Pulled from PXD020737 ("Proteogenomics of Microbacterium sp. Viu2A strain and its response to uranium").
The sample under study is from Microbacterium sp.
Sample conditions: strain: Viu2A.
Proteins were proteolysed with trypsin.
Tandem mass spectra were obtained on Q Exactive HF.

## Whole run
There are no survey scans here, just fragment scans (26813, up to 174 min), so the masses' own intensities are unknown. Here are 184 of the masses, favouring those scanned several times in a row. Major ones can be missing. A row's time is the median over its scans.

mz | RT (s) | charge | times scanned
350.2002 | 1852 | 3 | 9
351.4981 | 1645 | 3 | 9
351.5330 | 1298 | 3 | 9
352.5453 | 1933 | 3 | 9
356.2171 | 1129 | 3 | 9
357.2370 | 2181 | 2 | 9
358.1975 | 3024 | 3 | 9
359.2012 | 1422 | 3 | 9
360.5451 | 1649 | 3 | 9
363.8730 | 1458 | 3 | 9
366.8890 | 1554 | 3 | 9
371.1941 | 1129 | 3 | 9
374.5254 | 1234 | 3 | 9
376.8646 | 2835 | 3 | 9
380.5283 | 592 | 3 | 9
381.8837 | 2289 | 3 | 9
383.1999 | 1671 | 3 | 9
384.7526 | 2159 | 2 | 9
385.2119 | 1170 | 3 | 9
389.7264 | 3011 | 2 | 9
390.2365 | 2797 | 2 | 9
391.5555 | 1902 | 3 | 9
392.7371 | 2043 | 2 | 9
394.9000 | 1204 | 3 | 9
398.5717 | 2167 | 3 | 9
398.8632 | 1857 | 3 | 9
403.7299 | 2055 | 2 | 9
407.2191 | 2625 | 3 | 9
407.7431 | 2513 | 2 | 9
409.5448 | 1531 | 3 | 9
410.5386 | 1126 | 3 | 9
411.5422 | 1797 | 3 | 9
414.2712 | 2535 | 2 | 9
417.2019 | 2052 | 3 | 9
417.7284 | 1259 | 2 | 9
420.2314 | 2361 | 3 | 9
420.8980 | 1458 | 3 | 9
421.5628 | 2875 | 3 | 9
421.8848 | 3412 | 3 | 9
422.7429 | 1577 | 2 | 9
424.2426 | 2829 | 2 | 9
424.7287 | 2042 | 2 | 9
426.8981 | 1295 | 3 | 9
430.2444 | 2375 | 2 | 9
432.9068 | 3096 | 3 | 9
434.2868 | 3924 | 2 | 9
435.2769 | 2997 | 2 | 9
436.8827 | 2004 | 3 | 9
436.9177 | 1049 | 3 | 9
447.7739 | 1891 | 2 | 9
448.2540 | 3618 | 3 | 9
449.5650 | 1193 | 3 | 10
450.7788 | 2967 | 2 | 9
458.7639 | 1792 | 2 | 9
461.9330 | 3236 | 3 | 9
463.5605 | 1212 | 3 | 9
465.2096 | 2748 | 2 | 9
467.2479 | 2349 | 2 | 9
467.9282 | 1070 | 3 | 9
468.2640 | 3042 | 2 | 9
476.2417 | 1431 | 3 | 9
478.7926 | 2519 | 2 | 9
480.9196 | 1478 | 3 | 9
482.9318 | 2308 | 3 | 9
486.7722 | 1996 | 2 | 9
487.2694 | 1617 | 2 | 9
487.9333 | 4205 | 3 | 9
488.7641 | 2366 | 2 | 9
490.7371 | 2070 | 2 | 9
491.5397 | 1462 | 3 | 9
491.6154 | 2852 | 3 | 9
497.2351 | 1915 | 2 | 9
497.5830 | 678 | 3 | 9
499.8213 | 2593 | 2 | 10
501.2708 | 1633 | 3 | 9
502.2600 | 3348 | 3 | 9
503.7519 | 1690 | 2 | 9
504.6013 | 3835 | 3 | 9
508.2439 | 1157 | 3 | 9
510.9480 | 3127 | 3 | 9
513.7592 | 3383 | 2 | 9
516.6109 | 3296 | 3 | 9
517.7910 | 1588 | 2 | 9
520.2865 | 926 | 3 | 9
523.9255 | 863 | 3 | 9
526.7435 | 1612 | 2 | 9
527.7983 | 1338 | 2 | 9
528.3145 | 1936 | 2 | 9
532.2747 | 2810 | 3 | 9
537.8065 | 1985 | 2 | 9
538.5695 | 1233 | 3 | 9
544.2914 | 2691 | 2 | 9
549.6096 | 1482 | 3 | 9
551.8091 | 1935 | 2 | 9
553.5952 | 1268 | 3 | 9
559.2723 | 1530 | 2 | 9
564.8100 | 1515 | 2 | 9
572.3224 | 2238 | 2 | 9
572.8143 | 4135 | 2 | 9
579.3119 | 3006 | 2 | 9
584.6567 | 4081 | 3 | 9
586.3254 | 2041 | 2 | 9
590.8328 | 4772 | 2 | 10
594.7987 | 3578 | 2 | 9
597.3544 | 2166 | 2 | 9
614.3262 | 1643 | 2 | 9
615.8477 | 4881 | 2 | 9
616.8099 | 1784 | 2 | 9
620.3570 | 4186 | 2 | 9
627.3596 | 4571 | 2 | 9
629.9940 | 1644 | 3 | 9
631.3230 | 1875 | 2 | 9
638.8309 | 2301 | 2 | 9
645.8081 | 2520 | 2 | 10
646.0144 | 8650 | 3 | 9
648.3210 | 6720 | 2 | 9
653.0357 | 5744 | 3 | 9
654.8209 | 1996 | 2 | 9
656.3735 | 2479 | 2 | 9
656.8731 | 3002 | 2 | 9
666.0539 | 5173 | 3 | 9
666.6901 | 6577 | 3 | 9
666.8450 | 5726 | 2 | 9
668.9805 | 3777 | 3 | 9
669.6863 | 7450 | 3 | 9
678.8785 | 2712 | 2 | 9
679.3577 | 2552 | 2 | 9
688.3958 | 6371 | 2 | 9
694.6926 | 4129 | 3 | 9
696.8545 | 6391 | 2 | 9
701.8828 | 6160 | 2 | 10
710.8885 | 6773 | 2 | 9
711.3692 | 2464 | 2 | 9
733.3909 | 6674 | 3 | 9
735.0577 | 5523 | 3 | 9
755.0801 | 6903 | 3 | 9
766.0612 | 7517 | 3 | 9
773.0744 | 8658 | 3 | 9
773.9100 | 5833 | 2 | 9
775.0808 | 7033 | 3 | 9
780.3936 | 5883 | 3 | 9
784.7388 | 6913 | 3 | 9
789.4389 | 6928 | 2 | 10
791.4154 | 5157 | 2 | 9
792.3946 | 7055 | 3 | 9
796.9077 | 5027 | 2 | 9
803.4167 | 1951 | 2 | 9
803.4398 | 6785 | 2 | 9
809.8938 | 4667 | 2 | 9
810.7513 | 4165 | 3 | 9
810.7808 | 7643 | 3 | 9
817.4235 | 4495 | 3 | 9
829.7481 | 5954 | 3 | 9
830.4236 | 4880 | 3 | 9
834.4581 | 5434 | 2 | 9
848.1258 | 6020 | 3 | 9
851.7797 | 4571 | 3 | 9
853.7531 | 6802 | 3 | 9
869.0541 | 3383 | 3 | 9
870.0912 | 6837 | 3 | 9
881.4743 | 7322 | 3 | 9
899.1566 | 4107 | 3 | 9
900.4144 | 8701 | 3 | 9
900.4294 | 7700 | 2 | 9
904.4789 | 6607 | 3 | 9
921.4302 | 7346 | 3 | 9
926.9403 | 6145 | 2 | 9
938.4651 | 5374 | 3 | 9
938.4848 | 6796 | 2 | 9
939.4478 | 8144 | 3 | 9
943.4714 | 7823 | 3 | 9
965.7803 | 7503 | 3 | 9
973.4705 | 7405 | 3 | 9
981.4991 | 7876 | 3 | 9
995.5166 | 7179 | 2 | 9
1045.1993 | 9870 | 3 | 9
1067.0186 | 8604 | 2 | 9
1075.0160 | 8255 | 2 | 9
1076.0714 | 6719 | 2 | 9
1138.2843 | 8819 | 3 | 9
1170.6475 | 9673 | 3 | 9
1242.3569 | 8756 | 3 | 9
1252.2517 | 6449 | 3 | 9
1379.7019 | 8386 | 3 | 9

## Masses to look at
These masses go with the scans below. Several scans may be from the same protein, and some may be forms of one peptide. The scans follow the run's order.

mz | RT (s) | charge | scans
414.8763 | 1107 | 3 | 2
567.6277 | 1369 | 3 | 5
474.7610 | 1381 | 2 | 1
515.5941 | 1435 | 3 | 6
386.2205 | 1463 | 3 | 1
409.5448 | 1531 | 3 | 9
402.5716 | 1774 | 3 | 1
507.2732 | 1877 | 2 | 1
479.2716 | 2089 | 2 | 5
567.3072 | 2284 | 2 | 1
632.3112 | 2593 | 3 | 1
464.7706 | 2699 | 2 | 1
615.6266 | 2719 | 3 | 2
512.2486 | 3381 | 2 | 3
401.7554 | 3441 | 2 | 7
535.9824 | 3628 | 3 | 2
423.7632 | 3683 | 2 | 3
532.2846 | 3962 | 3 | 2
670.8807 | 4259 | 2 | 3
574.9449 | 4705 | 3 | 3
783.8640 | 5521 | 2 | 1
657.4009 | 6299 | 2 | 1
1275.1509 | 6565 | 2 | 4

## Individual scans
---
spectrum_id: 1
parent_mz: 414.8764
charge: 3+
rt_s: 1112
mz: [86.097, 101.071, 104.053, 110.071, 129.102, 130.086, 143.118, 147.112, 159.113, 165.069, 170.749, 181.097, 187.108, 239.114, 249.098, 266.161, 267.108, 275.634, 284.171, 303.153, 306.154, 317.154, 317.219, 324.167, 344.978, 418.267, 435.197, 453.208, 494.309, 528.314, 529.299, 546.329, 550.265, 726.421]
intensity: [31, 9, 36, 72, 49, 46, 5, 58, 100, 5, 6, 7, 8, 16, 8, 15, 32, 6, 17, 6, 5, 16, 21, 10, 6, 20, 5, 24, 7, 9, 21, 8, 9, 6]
Ranking: {"SVHEPM(ox)QTGIK": "almost certain, 99%"}
Marked peaks: L/I immonium at 86.097; Q immonium at 101.071; M immonium at 104.053; H immonium at 110.071; y1-H2O at 129.102; y1-NH3 at 130.086; y1 at 147.112; y3^2 at 159.113; b2 at 187.108; int HE-CO at 239.114; int HE-H2O at 249.098; int HE at 267.108; b5^2 at 275.634; b3-H2O at 306.154; y3 at 317.219; b3 at 324.167; y4 at 418.267; b4-H2O at 435.197; b4 at 453.208; y5-H2O at 528.314; y5-NH3 at 529.299; y5 at 546.329; b5 at 550.265

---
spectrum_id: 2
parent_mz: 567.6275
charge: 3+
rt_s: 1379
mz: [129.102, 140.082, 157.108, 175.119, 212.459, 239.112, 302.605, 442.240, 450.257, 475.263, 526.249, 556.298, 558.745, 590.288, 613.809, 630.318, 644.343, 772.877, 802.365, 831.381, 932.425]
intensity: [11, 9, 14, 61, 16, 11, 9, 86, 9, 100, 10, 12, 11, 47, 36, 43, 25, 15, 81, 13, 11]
Ranking: {"RIGDTTVRPDDAQTR": "almost certain, 99%"}
Marked peaks: y1-H2O at 157.108; y1 at 175.119; b4 at 442.240; b8^2 at 450.257; y4 at 475.263; b10^2 at 556.298; y5 at 590.288; b11^2 at 613.809; y11^2 at 630.318; b6 at 644.343; y14^2 at 772.877; y7 at 802.365

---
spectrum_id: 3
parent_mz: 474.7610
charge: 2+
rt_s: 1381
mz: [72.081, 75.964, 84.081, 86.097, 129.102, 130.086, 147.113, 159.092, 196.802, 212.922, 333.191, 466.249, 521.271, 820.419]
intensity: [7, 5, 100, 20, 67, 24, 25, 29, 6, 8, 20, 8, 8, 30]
Ranking: {"KGEISTWK": "almost certain, 99%"}
Marked peaks: K-NH3 immonium at 84.081; L/I immonium at 86.097; y1-H2O at 129.102; y1-NH3 at 130.086; y1 at 147.113; W immonium at 159.092; y2 at 333.191; prec-NH3^2 at 466.249; y4 at 521.271; y7 at 820.419

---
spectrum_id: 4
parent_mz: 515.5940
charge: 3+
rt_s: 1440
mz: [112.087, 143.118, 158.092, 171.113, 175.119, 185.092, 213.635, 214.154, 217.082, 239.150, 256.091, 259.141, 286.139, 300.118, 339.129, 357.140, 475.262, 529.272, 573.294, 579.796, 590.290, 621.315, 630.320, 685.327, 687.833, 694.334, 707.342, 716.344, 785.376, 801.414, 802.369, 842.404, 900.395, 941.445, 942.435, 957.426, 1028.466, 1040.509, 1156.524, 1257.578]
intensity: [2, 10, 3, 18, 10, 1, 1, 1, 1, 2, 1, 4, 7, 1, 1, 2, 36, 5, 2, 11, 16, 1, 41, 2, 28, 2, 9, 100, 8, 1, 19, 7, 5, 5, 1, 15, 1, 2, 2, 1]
Relative to scan 2, the neutral mass is about 156.10 Da lighter. Shared peaks include scan 2's y1, y4, y5, y7 and y11^2. Moved by the same mass: scan 2's b4 to 286.139 (b3 here).
Ranking: {"IGDTTVRPDDAQTR": "almost certain, 99%"}
Marked peaks: R-NH3 immonium at 112.087; a2 at 143.118; y1-NH3 at 158.092; b2 at 171.113; y1 at 175.119; int DT at 217.082; y2-NH3 at 259.141; b3 at 286.139; y4 at 475.262; y9^2 at 529.272; y10^2 at 579.796; y5 at 590.290; y11-H2O^2 at 621.315; y11^2 at 630.320; y12^2 at 687.833; y13-H2O^2 at 707.342; y13^2 at 716.344; y7 at 802.369; y8-NH3 at 941.445; y9-NH3 at 1040.509

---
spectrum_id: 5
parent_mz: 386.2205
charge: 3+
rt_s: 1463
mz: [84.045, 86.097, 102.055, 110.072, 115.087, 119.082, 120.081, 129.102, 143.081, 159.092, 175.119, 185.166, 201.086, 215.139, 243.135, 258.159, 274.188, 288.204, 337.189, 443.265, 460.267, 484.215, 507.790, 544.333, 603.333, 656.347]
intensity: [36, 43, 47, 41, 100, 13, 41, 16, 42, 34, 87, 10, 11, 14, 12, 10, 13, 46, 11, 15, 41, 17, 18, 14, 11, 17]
Ranking: {"AAELVEGGVRR": "almost certain, 98%"}
Marked peaks: E-H2O immonium at 84.045; L/I immonium at 86.097; E immonium at 102.055; a2 at 115.087; b2 at 143.081; y1 at 175.119; int AE at 201.086; int EL-CO at 215.139; int EL at 243.135; y6^2 at 337.189; y8^2 at 443.265; y9^2 at 507.790; y5 at 544.333; y6-NH3 at 656.347

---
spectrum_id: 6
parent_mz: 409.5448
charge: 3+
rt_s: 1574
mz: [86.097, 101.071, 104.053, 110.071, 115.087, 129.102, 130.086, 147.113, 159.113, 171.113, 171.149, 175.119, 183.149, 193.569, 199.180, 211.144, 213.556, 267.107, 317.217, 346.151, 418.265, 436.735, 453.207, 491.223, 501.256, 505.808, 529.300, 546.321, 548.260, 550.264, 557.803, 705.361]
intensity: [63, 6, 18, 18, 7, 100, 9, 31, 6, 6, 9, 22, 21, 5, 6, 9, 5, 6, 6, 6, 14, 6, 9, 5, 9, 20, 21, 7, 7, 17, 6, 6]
Relative to scan 1, this peptide measures about 15.99 Da lighter. The peaks in common include scan 1's b4, b5, y1, y3, y3^2, y4 and y5.
Ranking: {"SVHEPMQTGIK": "almost certain, 99%"}
Marked peaks: L/I immonium at 86.097; Q immonium at 101.071; M immonium at 104.053; H immonium at 110.071; y1-H2O at 129.102; y1-NH3 at 130.086; y1 at 147.113; y3^2 at 159.113; int GI at 171.113; int HE at 267.107; y3 at 317.217; y4 at 418.265; b4 at 453.207; y5-NH3 at 529.300; y5 at 546.321; b5 at 550.264

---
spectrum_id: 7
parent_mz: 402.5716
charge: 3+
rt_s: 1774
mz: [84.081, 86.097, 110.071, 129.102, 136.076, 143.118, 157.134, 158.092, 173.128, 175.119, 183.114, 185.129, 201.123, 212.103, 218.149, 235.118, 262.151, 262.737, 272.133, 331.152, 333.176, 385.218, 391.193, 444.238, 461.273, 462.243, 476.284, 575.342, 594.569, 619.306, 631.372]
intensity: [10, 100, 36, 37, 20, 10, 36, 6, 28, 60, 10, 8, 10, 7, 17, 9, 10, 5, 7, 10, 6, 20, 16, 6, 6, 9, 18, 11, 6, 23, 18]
Ranking: {"HPNILAVKDAK": "almost certain, 99%"}
Marked peaks: K-NH3 immonium at 84.081; L/I immonium at 86.097; H immonium at 110.071; y1-H2O at 129.102; y2-NH3 at 201.123; y2 at 218.149; b2 at 235.118; b3-H2O at 331.152; y3 at 333.176; b4-H2O at 444.238; y4 at 461.273; b4 at 462.243; y6 at 631.372

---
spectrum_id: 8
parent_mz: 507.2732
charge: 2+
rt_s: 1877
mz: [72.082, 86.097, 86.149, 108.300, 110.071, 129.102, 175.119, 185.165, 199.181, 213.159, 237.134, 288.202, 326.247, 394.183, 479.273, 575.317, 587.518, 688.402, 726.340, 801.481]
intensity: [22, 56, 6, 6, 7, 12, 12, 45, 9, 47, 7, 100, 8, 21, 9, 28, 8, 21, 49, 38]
Ranking: unidentified

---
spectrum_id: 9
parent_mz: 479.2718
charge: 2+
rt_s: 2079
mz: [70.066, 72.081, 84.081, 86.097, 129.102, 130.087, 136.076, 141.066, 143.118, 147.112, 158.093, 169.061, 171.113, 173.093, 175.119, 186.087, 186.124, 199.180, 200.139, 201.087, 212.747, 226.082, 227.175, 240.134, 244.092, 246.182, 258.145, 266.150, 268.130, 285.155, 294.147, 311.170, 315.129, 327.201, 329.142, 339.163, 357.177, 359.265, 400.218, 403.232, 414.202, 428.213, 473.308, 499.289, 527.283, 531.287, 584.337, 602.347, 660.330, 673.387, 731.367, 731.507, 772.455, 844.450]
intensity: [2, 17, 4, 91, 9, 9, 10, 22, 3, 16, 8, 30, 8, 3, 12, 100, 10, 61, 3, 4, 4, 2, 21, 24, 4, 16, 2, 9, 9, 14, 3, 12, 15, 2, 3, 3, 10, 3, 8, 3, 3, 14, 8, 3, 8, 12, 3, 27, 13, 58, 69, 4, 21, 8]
Ranking: {"ANVAENIVK": "almost certain, 99%"}
Marked peaks: V immonium at 72.081; K-NH3 immonium at 84.081; L/I immonium at 86.097; y1-H2O at 129.102; y1-NH3 at 130.087; int VA-CO at 143.118; y1 at 147.112; a2 at 158.093; b2-NH3 at 169.061; int VA at 171.113; int AE-CO at 173.093; b2 at 186.087; int AE at 201.087; int EN-H2O at 226.082; int EN at 244.092; y2 at 246.182; b3-NH3 at 268.130; b3 at 285.155; int AEN at 315.129; int NIV at 327.201; b4-NH3 at 339.163; int ENI at 357.177; y3 at 359.265; int AENI at 428.213; y4 at 473.308; y5-H2O at 584.337; y5 at 602.347; y6 at 673.387; y7 at 772.455

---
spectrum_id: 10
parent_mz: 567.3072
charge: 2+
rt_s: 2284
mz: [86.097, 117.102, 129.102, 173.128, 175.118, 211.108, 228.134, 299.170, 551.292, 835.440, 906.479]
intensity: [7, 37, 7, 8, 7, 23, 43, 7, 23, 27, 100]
Ranking: {"VQAGNLYVNR": "highly likely, 90%"}
Marked peaks: L/I immonium at 86.097; y1 at 175.118; b2-NH3 at 211.108; b2 at 228.134; b3 at 299.170; y4 at 551.292; y7 at 835.440; y8 at 906.479

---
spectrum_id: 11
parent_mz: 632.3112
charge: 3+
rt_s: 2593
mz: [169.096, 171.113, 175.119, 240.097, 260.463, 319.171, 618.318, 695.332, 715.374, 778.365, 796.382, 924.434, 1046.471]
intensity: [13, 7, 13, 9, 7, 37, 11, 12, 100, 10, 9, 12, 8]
Ranking: {"GGGIHC(cam)ITQQQPALDGSR": "highly likely, 90%"}
Marked peaks: int PA at 169.096; int GI at 171.113; y1 at 175.119; y3 at 319.171; y6 at 618.318; b7 at 695.332; y7 at 715.374; b8-H2O at 778.365; b8 at 796.382; b9 at 924.434

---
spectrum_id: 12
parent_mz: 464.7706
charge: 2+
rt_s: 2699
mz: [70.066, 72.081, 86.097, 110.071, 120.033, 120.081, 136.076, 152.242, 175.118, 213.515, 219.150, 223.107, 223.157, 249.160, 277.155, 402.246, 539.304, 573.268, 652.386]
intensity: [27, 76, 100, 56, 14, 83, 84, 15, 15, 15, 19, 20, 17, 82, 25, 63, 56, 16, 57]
Ranking: {"YILHGLGR": "almost certain, 99%"}
Marked peaks: L/I immonium at 86.097; H immonium at 110.071; Y immonium at 136.076; y1 at 175.118; a2 at 249.160; b2 at 277.155; y4 at 402.246; y5 at 539.304; y6 at 652.386

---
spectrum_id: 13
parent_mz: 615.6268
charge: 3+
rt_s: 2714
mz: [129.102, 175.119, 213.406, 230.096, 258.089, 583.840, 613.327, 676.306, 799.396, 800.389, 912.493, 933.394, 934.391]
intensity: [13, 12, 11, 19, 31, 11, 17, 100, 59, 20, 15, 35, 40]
Ranking: {"KAENGLADIPC(cam)PNC(cam)GTK": "highly likely, 90%"}
Marked peaks: y1-H2O at 129.102; int PC(cam)-CO at 230.096; int PC(cam) at 258.089; b6 at 613.327; y6 at 676.306; b8 at 799.396; b9 at 912.493; y8 at 933.394; y8 iso1 at 934.391

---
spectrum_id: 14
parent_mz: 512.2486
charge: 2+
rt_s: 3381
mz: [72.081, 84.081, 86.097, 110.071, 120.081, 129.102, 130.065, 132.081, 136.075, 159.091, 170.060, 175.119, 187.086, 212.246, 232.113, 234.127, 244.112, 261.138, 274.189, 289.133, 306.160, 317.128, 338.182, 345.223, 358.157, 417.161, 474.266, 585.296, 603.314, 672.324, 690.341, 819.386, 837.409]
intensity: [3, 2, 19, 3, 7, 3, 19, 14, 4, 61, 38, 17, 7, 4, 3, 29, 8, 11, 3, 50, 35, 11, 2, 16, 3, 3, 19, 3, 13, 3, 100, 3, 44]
Ranking: {"WFSEEAVR": "almost certain, 99%"}
Marked peaks: V immonium at 72.081; F immonium at 120.081; W immonium at 159.091; y1 at 175.119; y2 at 274.189; a2 at 306.160; y3 at 345.223; int SEEA at 417.161; y4 at 474.266; y5-H2O at 585.296; y5 at 603.314; y6-H2O at 672.324; y6 at 690.341; y7 at 837.409

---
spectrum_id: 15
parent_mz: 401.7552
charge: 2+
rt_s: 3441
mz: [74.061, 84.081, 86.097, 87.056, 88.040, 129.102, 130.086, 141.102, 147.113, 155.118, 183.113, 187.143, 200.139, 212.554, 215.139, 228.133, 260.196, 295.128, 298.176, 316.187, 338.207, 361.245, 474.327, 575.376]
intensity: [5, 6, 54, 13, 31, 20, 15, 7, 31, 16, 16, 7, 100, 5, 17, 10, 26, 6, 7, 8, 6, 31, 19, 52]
Ranking: {"NLTLTLK": "almost certain, 99%"}
Marked peaks: T immonium at 74.061; K-NH3 immonium at 84.081; L/I immonium at 86.097; a1 at 87.056; y1-H2O at 129.102; y1-NH3 at 130.086; y1 at 147.113; int LT-CO at 187.143; a2 at 200.139; int LT at 215.139; b2 at 228.133; y2 at 260.196; int TLT-H2O at 298.176; int TLT at 316.187; y3 at 361.245; y4 at 474.327; y5 at 575.376

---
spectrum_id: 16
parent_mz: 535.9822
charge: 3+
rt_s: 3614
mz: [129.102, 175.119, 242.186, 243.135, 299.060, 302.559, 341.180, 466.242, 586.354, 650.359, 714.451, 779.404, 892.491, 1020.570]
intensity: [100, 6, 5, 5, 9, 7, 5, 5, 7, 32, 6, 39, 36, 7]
Ranking: {"KVSGTLKLELAQYR": "highly likely, 90%"}
Marked peaks: y1 at 175.119; int LK at 242.186; int LE at 243.135; y3 at 466.242; b6 at 586.354; y5 at 650.359; b7 at 714.451; y6 at 779.404; y7 at 892.491; y8 at 1020.570

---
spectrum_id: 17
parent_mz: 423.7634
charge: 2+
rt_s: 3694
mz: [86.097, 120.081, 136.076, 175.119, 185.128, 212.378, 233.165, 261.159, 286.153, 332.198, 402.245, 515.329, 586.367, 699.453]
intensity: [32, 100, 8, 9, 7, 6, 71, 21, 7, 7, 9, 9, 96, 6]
Ranking: {"FLALVQR": "almost certain, 99%"}
Marked peaks: L/I immonium at 86.097; F immonium at 120.081; y1 at 175.119; int LA at 185.128; a2 at 233.165; b2 at 261.159; y2-NH3 at 286.153; b3 at 332.198; y3 at 402.245; y4 at 515.329; y5 at 586.367; y6 at 699.453

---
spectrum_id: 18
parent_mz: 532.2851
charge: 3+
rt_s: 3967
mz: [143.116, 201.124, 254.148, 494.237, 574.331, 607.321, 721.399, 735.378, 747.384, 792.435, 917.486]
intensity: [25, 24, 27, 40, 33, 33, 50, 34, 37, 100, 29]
Ranking: {"HVAGELAGIEEAGLTK": "highly likely, 90%"}
Marked peaks: y4-NH3^2 at 201.124; b5 at 494.237; b6 at 607.321; b8 at 735.378; y7 at 747.384; y9 at 917.486

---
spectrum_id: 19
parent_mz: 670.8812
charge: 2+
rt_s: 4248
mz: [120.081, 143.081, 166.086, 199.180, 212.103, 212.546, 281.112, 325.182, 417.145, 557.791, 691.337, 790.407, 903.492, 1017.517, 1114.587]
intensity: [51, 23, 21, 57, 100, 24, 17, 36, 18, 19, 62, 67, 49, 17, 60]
Ranking: {"IIPNLVNVSSER": "highly likely, 90%"}
Marked peaks: a2 at 199.180; int PN at 212.103; y10^2 at 557.791; y6 at 691.337; y7 at 790.407; y8 at 903.492; y10 at 1114.587

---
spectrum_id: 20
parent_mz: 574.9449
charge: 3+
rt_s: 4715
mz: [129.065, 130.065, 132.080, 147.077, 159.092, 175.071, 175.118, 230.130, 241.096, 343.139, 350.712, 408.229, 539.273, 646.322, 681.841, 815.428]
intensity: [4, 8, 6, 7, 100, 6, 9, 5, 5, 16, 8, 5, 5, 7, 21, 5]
Ranking: {"SSWAVDFDDAGAIGRR": "highly likely, 90%"}
Marked peaks: int AG at 129.065; a2 at 147.077; W immonium at 159.092; b2 at 175.071; y1 at 175.118; b3-H2O at 343.139; y7^2 at 350.712; y8^2 at 408.229; y10^2 at 539.273; y12^2 at 646.322; y13^2 at 681.841

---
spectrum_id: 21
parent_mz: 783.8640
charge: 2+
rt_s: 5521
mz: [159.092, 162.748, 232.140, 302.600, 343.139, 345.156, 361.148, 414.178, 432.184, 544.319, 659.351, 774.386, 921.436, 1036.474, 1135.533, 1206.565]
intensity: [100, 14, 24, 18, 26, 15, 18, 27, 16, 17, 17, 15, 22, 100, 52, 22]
Ranking: {"SSWAVDFDDAGAIGR": "almost certain, 99%"}
Marked peaks: W immonium at 159.092; y2 at 232.140; b3-H2O at 343.139; int SWA at 345.156; b3 at 361.148; b4-H2O at 414.178; b4 at 432.184; y6 at 544.319; y7 at 659.351; y8 at 774.386; y9 at 921.436; y10 at 1036.474; y11 at 1135.533; y12 at 1206.565

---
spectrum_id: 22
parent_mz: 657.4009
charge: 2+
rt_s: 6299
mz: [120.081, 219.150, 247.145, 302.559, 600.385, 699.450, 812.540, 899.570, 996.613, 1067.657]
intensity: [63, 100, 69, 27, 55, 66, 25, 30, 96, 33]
Ranking: {"FVAPSIVAGLALR": "almost certain, 99%"}
Marked peaks: F immonium at 120.081; a2 at 219.150; b2 at 247.145; y6 at 600.385; y7 at 699.450; y8 at 812.540; y9 at 899.570; y10 at 996.613; y11 at 1067.657

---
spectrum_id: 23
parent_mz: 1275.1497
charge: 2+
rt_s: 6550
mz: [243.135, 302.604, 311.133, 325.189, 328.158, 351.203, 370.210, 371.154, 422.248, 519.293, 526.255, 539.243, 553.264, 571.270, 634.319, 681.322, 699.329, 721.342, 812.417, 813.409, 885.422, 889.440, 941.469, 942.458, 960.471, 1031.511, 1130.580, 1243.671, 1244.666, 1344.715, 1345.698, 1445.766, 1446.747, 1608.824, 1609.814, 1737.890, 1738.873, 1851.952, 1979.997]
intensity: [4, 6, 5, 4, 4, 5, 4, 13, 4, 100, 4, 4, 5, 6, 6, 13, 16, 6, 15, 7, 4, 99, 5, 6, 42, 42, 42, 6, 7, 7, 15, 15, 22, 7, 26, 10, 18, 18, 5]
Ranking: {"GALEEAGALEYTTIVAAPASDPAGFK": "highly likely, 90%"}
Marked peaks: int LE at 243.135; y3 at 351.203; int PASD at 371.154; y4 at 422.248; y5 at 519.293; int PASDPA at 539.243; b6-H2O at 553.264; b6 at 571.270; y6 at 634.319; b8-H2O at 681.322; b8 at 699.329; y7 at 721.342; b9 at 812.417; y9 at 889.440; b10 at 941.469; y10-H2O at 942.458; y10 at 960.471; y11 at 1031.511; y12 at 1130.580; y13 at 1243.671; y13 iso1 at 1244.666; y14 at 1344.715; y15 at 1445.766; y16 at 1608.824; y17 at 1737.890

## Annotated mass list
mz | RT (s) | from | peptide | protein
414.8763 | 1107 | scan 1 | SVHEPM(ox)QTGIK | atpA
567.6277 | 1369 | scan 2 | RIGDTTVRPDDAQTR | rpmD
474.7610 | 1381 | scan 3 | KGEISTWK | 2-methylcitrate dehydratase (A0AAJ5VAD7)
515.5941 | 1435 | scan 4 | IGDTTVRPDDAQTR | rpmD
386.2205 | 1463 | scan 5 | AAELVEGGVRR | Mandelate racemase/muconate lactonizing enzyme family protein (A0ACD4B9G3)
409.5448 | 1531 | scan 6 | SVHEPMQTGIK | atpA
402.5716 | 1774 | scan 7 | HPNILAVKDAK | dapA
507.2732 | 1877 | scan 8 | unknown | -
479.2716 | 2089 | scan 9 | ANVAENIVK | poxB
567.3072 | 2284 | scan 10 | VQAGNLYVNR | L-glutamate gamma-semialdehyde dehydrogenase (A0A4Y4B6J0)
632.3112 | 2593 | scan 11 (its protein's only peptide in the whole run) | GGGIHC(cam)ITQQQPALDGSR | Putative agmatine deiminase (A0A4Y4B8N1) (rests on one peptide)
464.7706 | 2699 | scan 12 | YILHGLGR | dapA
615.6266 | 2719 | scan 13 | KAENGLADIPC(cam)PNC(cam)GTK | Glycine--tRNA ligase (A0ACD4B4R8)
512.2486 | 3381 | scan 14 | WFSEEAVR | NAD-dependent succinate-semialdehyde dehydrogenase (A0ACD4B3R4)
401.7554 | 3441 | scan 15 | NLTLTLK | rpsH
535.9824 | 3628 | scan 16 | KVSGTLKLELAQYR | atpA
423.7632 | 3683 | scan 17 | FLALVQR | 2-methylcitrate dehydratase (A0AAJ5VAD7)
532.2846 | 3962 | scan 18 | HVAGELAGIEEAGLTK | kbl
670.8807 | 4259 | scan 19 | IIPNLVNVSSER | non-specific serine/threonine protein kinase (A0A4Y4B0H0)
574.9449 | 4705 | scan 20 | SSWAVDFDDAGAIGRR | Glycine--tRNA ligase (A0ACD4B4R8)
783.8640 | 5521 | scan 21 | SSWAVDFDDAGAIGR | Glycine--tRNA ligase (A0ACD4B4R8)
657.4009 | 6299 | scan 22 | FVAPSIVAGLALR | mtlD
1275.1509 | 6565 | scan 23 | GALEEAGALEYTTIVAAPASDPAGFK | atpA

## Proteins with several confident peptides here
- Scans 1, 6, 16 and 23: 3 peptides of F0F1 ATP synthase subunit alpha (atpA, A0ACD4B1R8, Microbacterium maritypicum). These scans cover residues 145-155, 222-247 and 389-402 of its 546 residues.
- Scans 2 and 4: 2 peptides of 50S ribosomal protein L30 (rpmD, A0ACD4B4B2, Microbacterium maritypicum). These scans cover residues 31-45 of its 61 residues.
- Scans 3 and 17: 2 peptides of 2-methylcitrate dehydratase (PWF71_15145, A0AAJ5VAD7, Microbacterium maritypicum). These scans cover residues 214-221 and 471-477 of its 508 residues.
- Scans 7 and 12: 2 peptides of 4-hydroxy-tetrahydrodipicolinate synthase (dapA, A0ACD4B237, Microbacterium maritypicum). These scans cover residues 160-170 and 259-266 of its 325 residues.
- Scans 13, 20 and 21: 3 peptides of Glycine--tRNA ligase (NMQ05_16380, A0ACD4B4R8, Microbacterium maritypicum). These scans cover residues 115-131 and 392-407 of its 461 residues.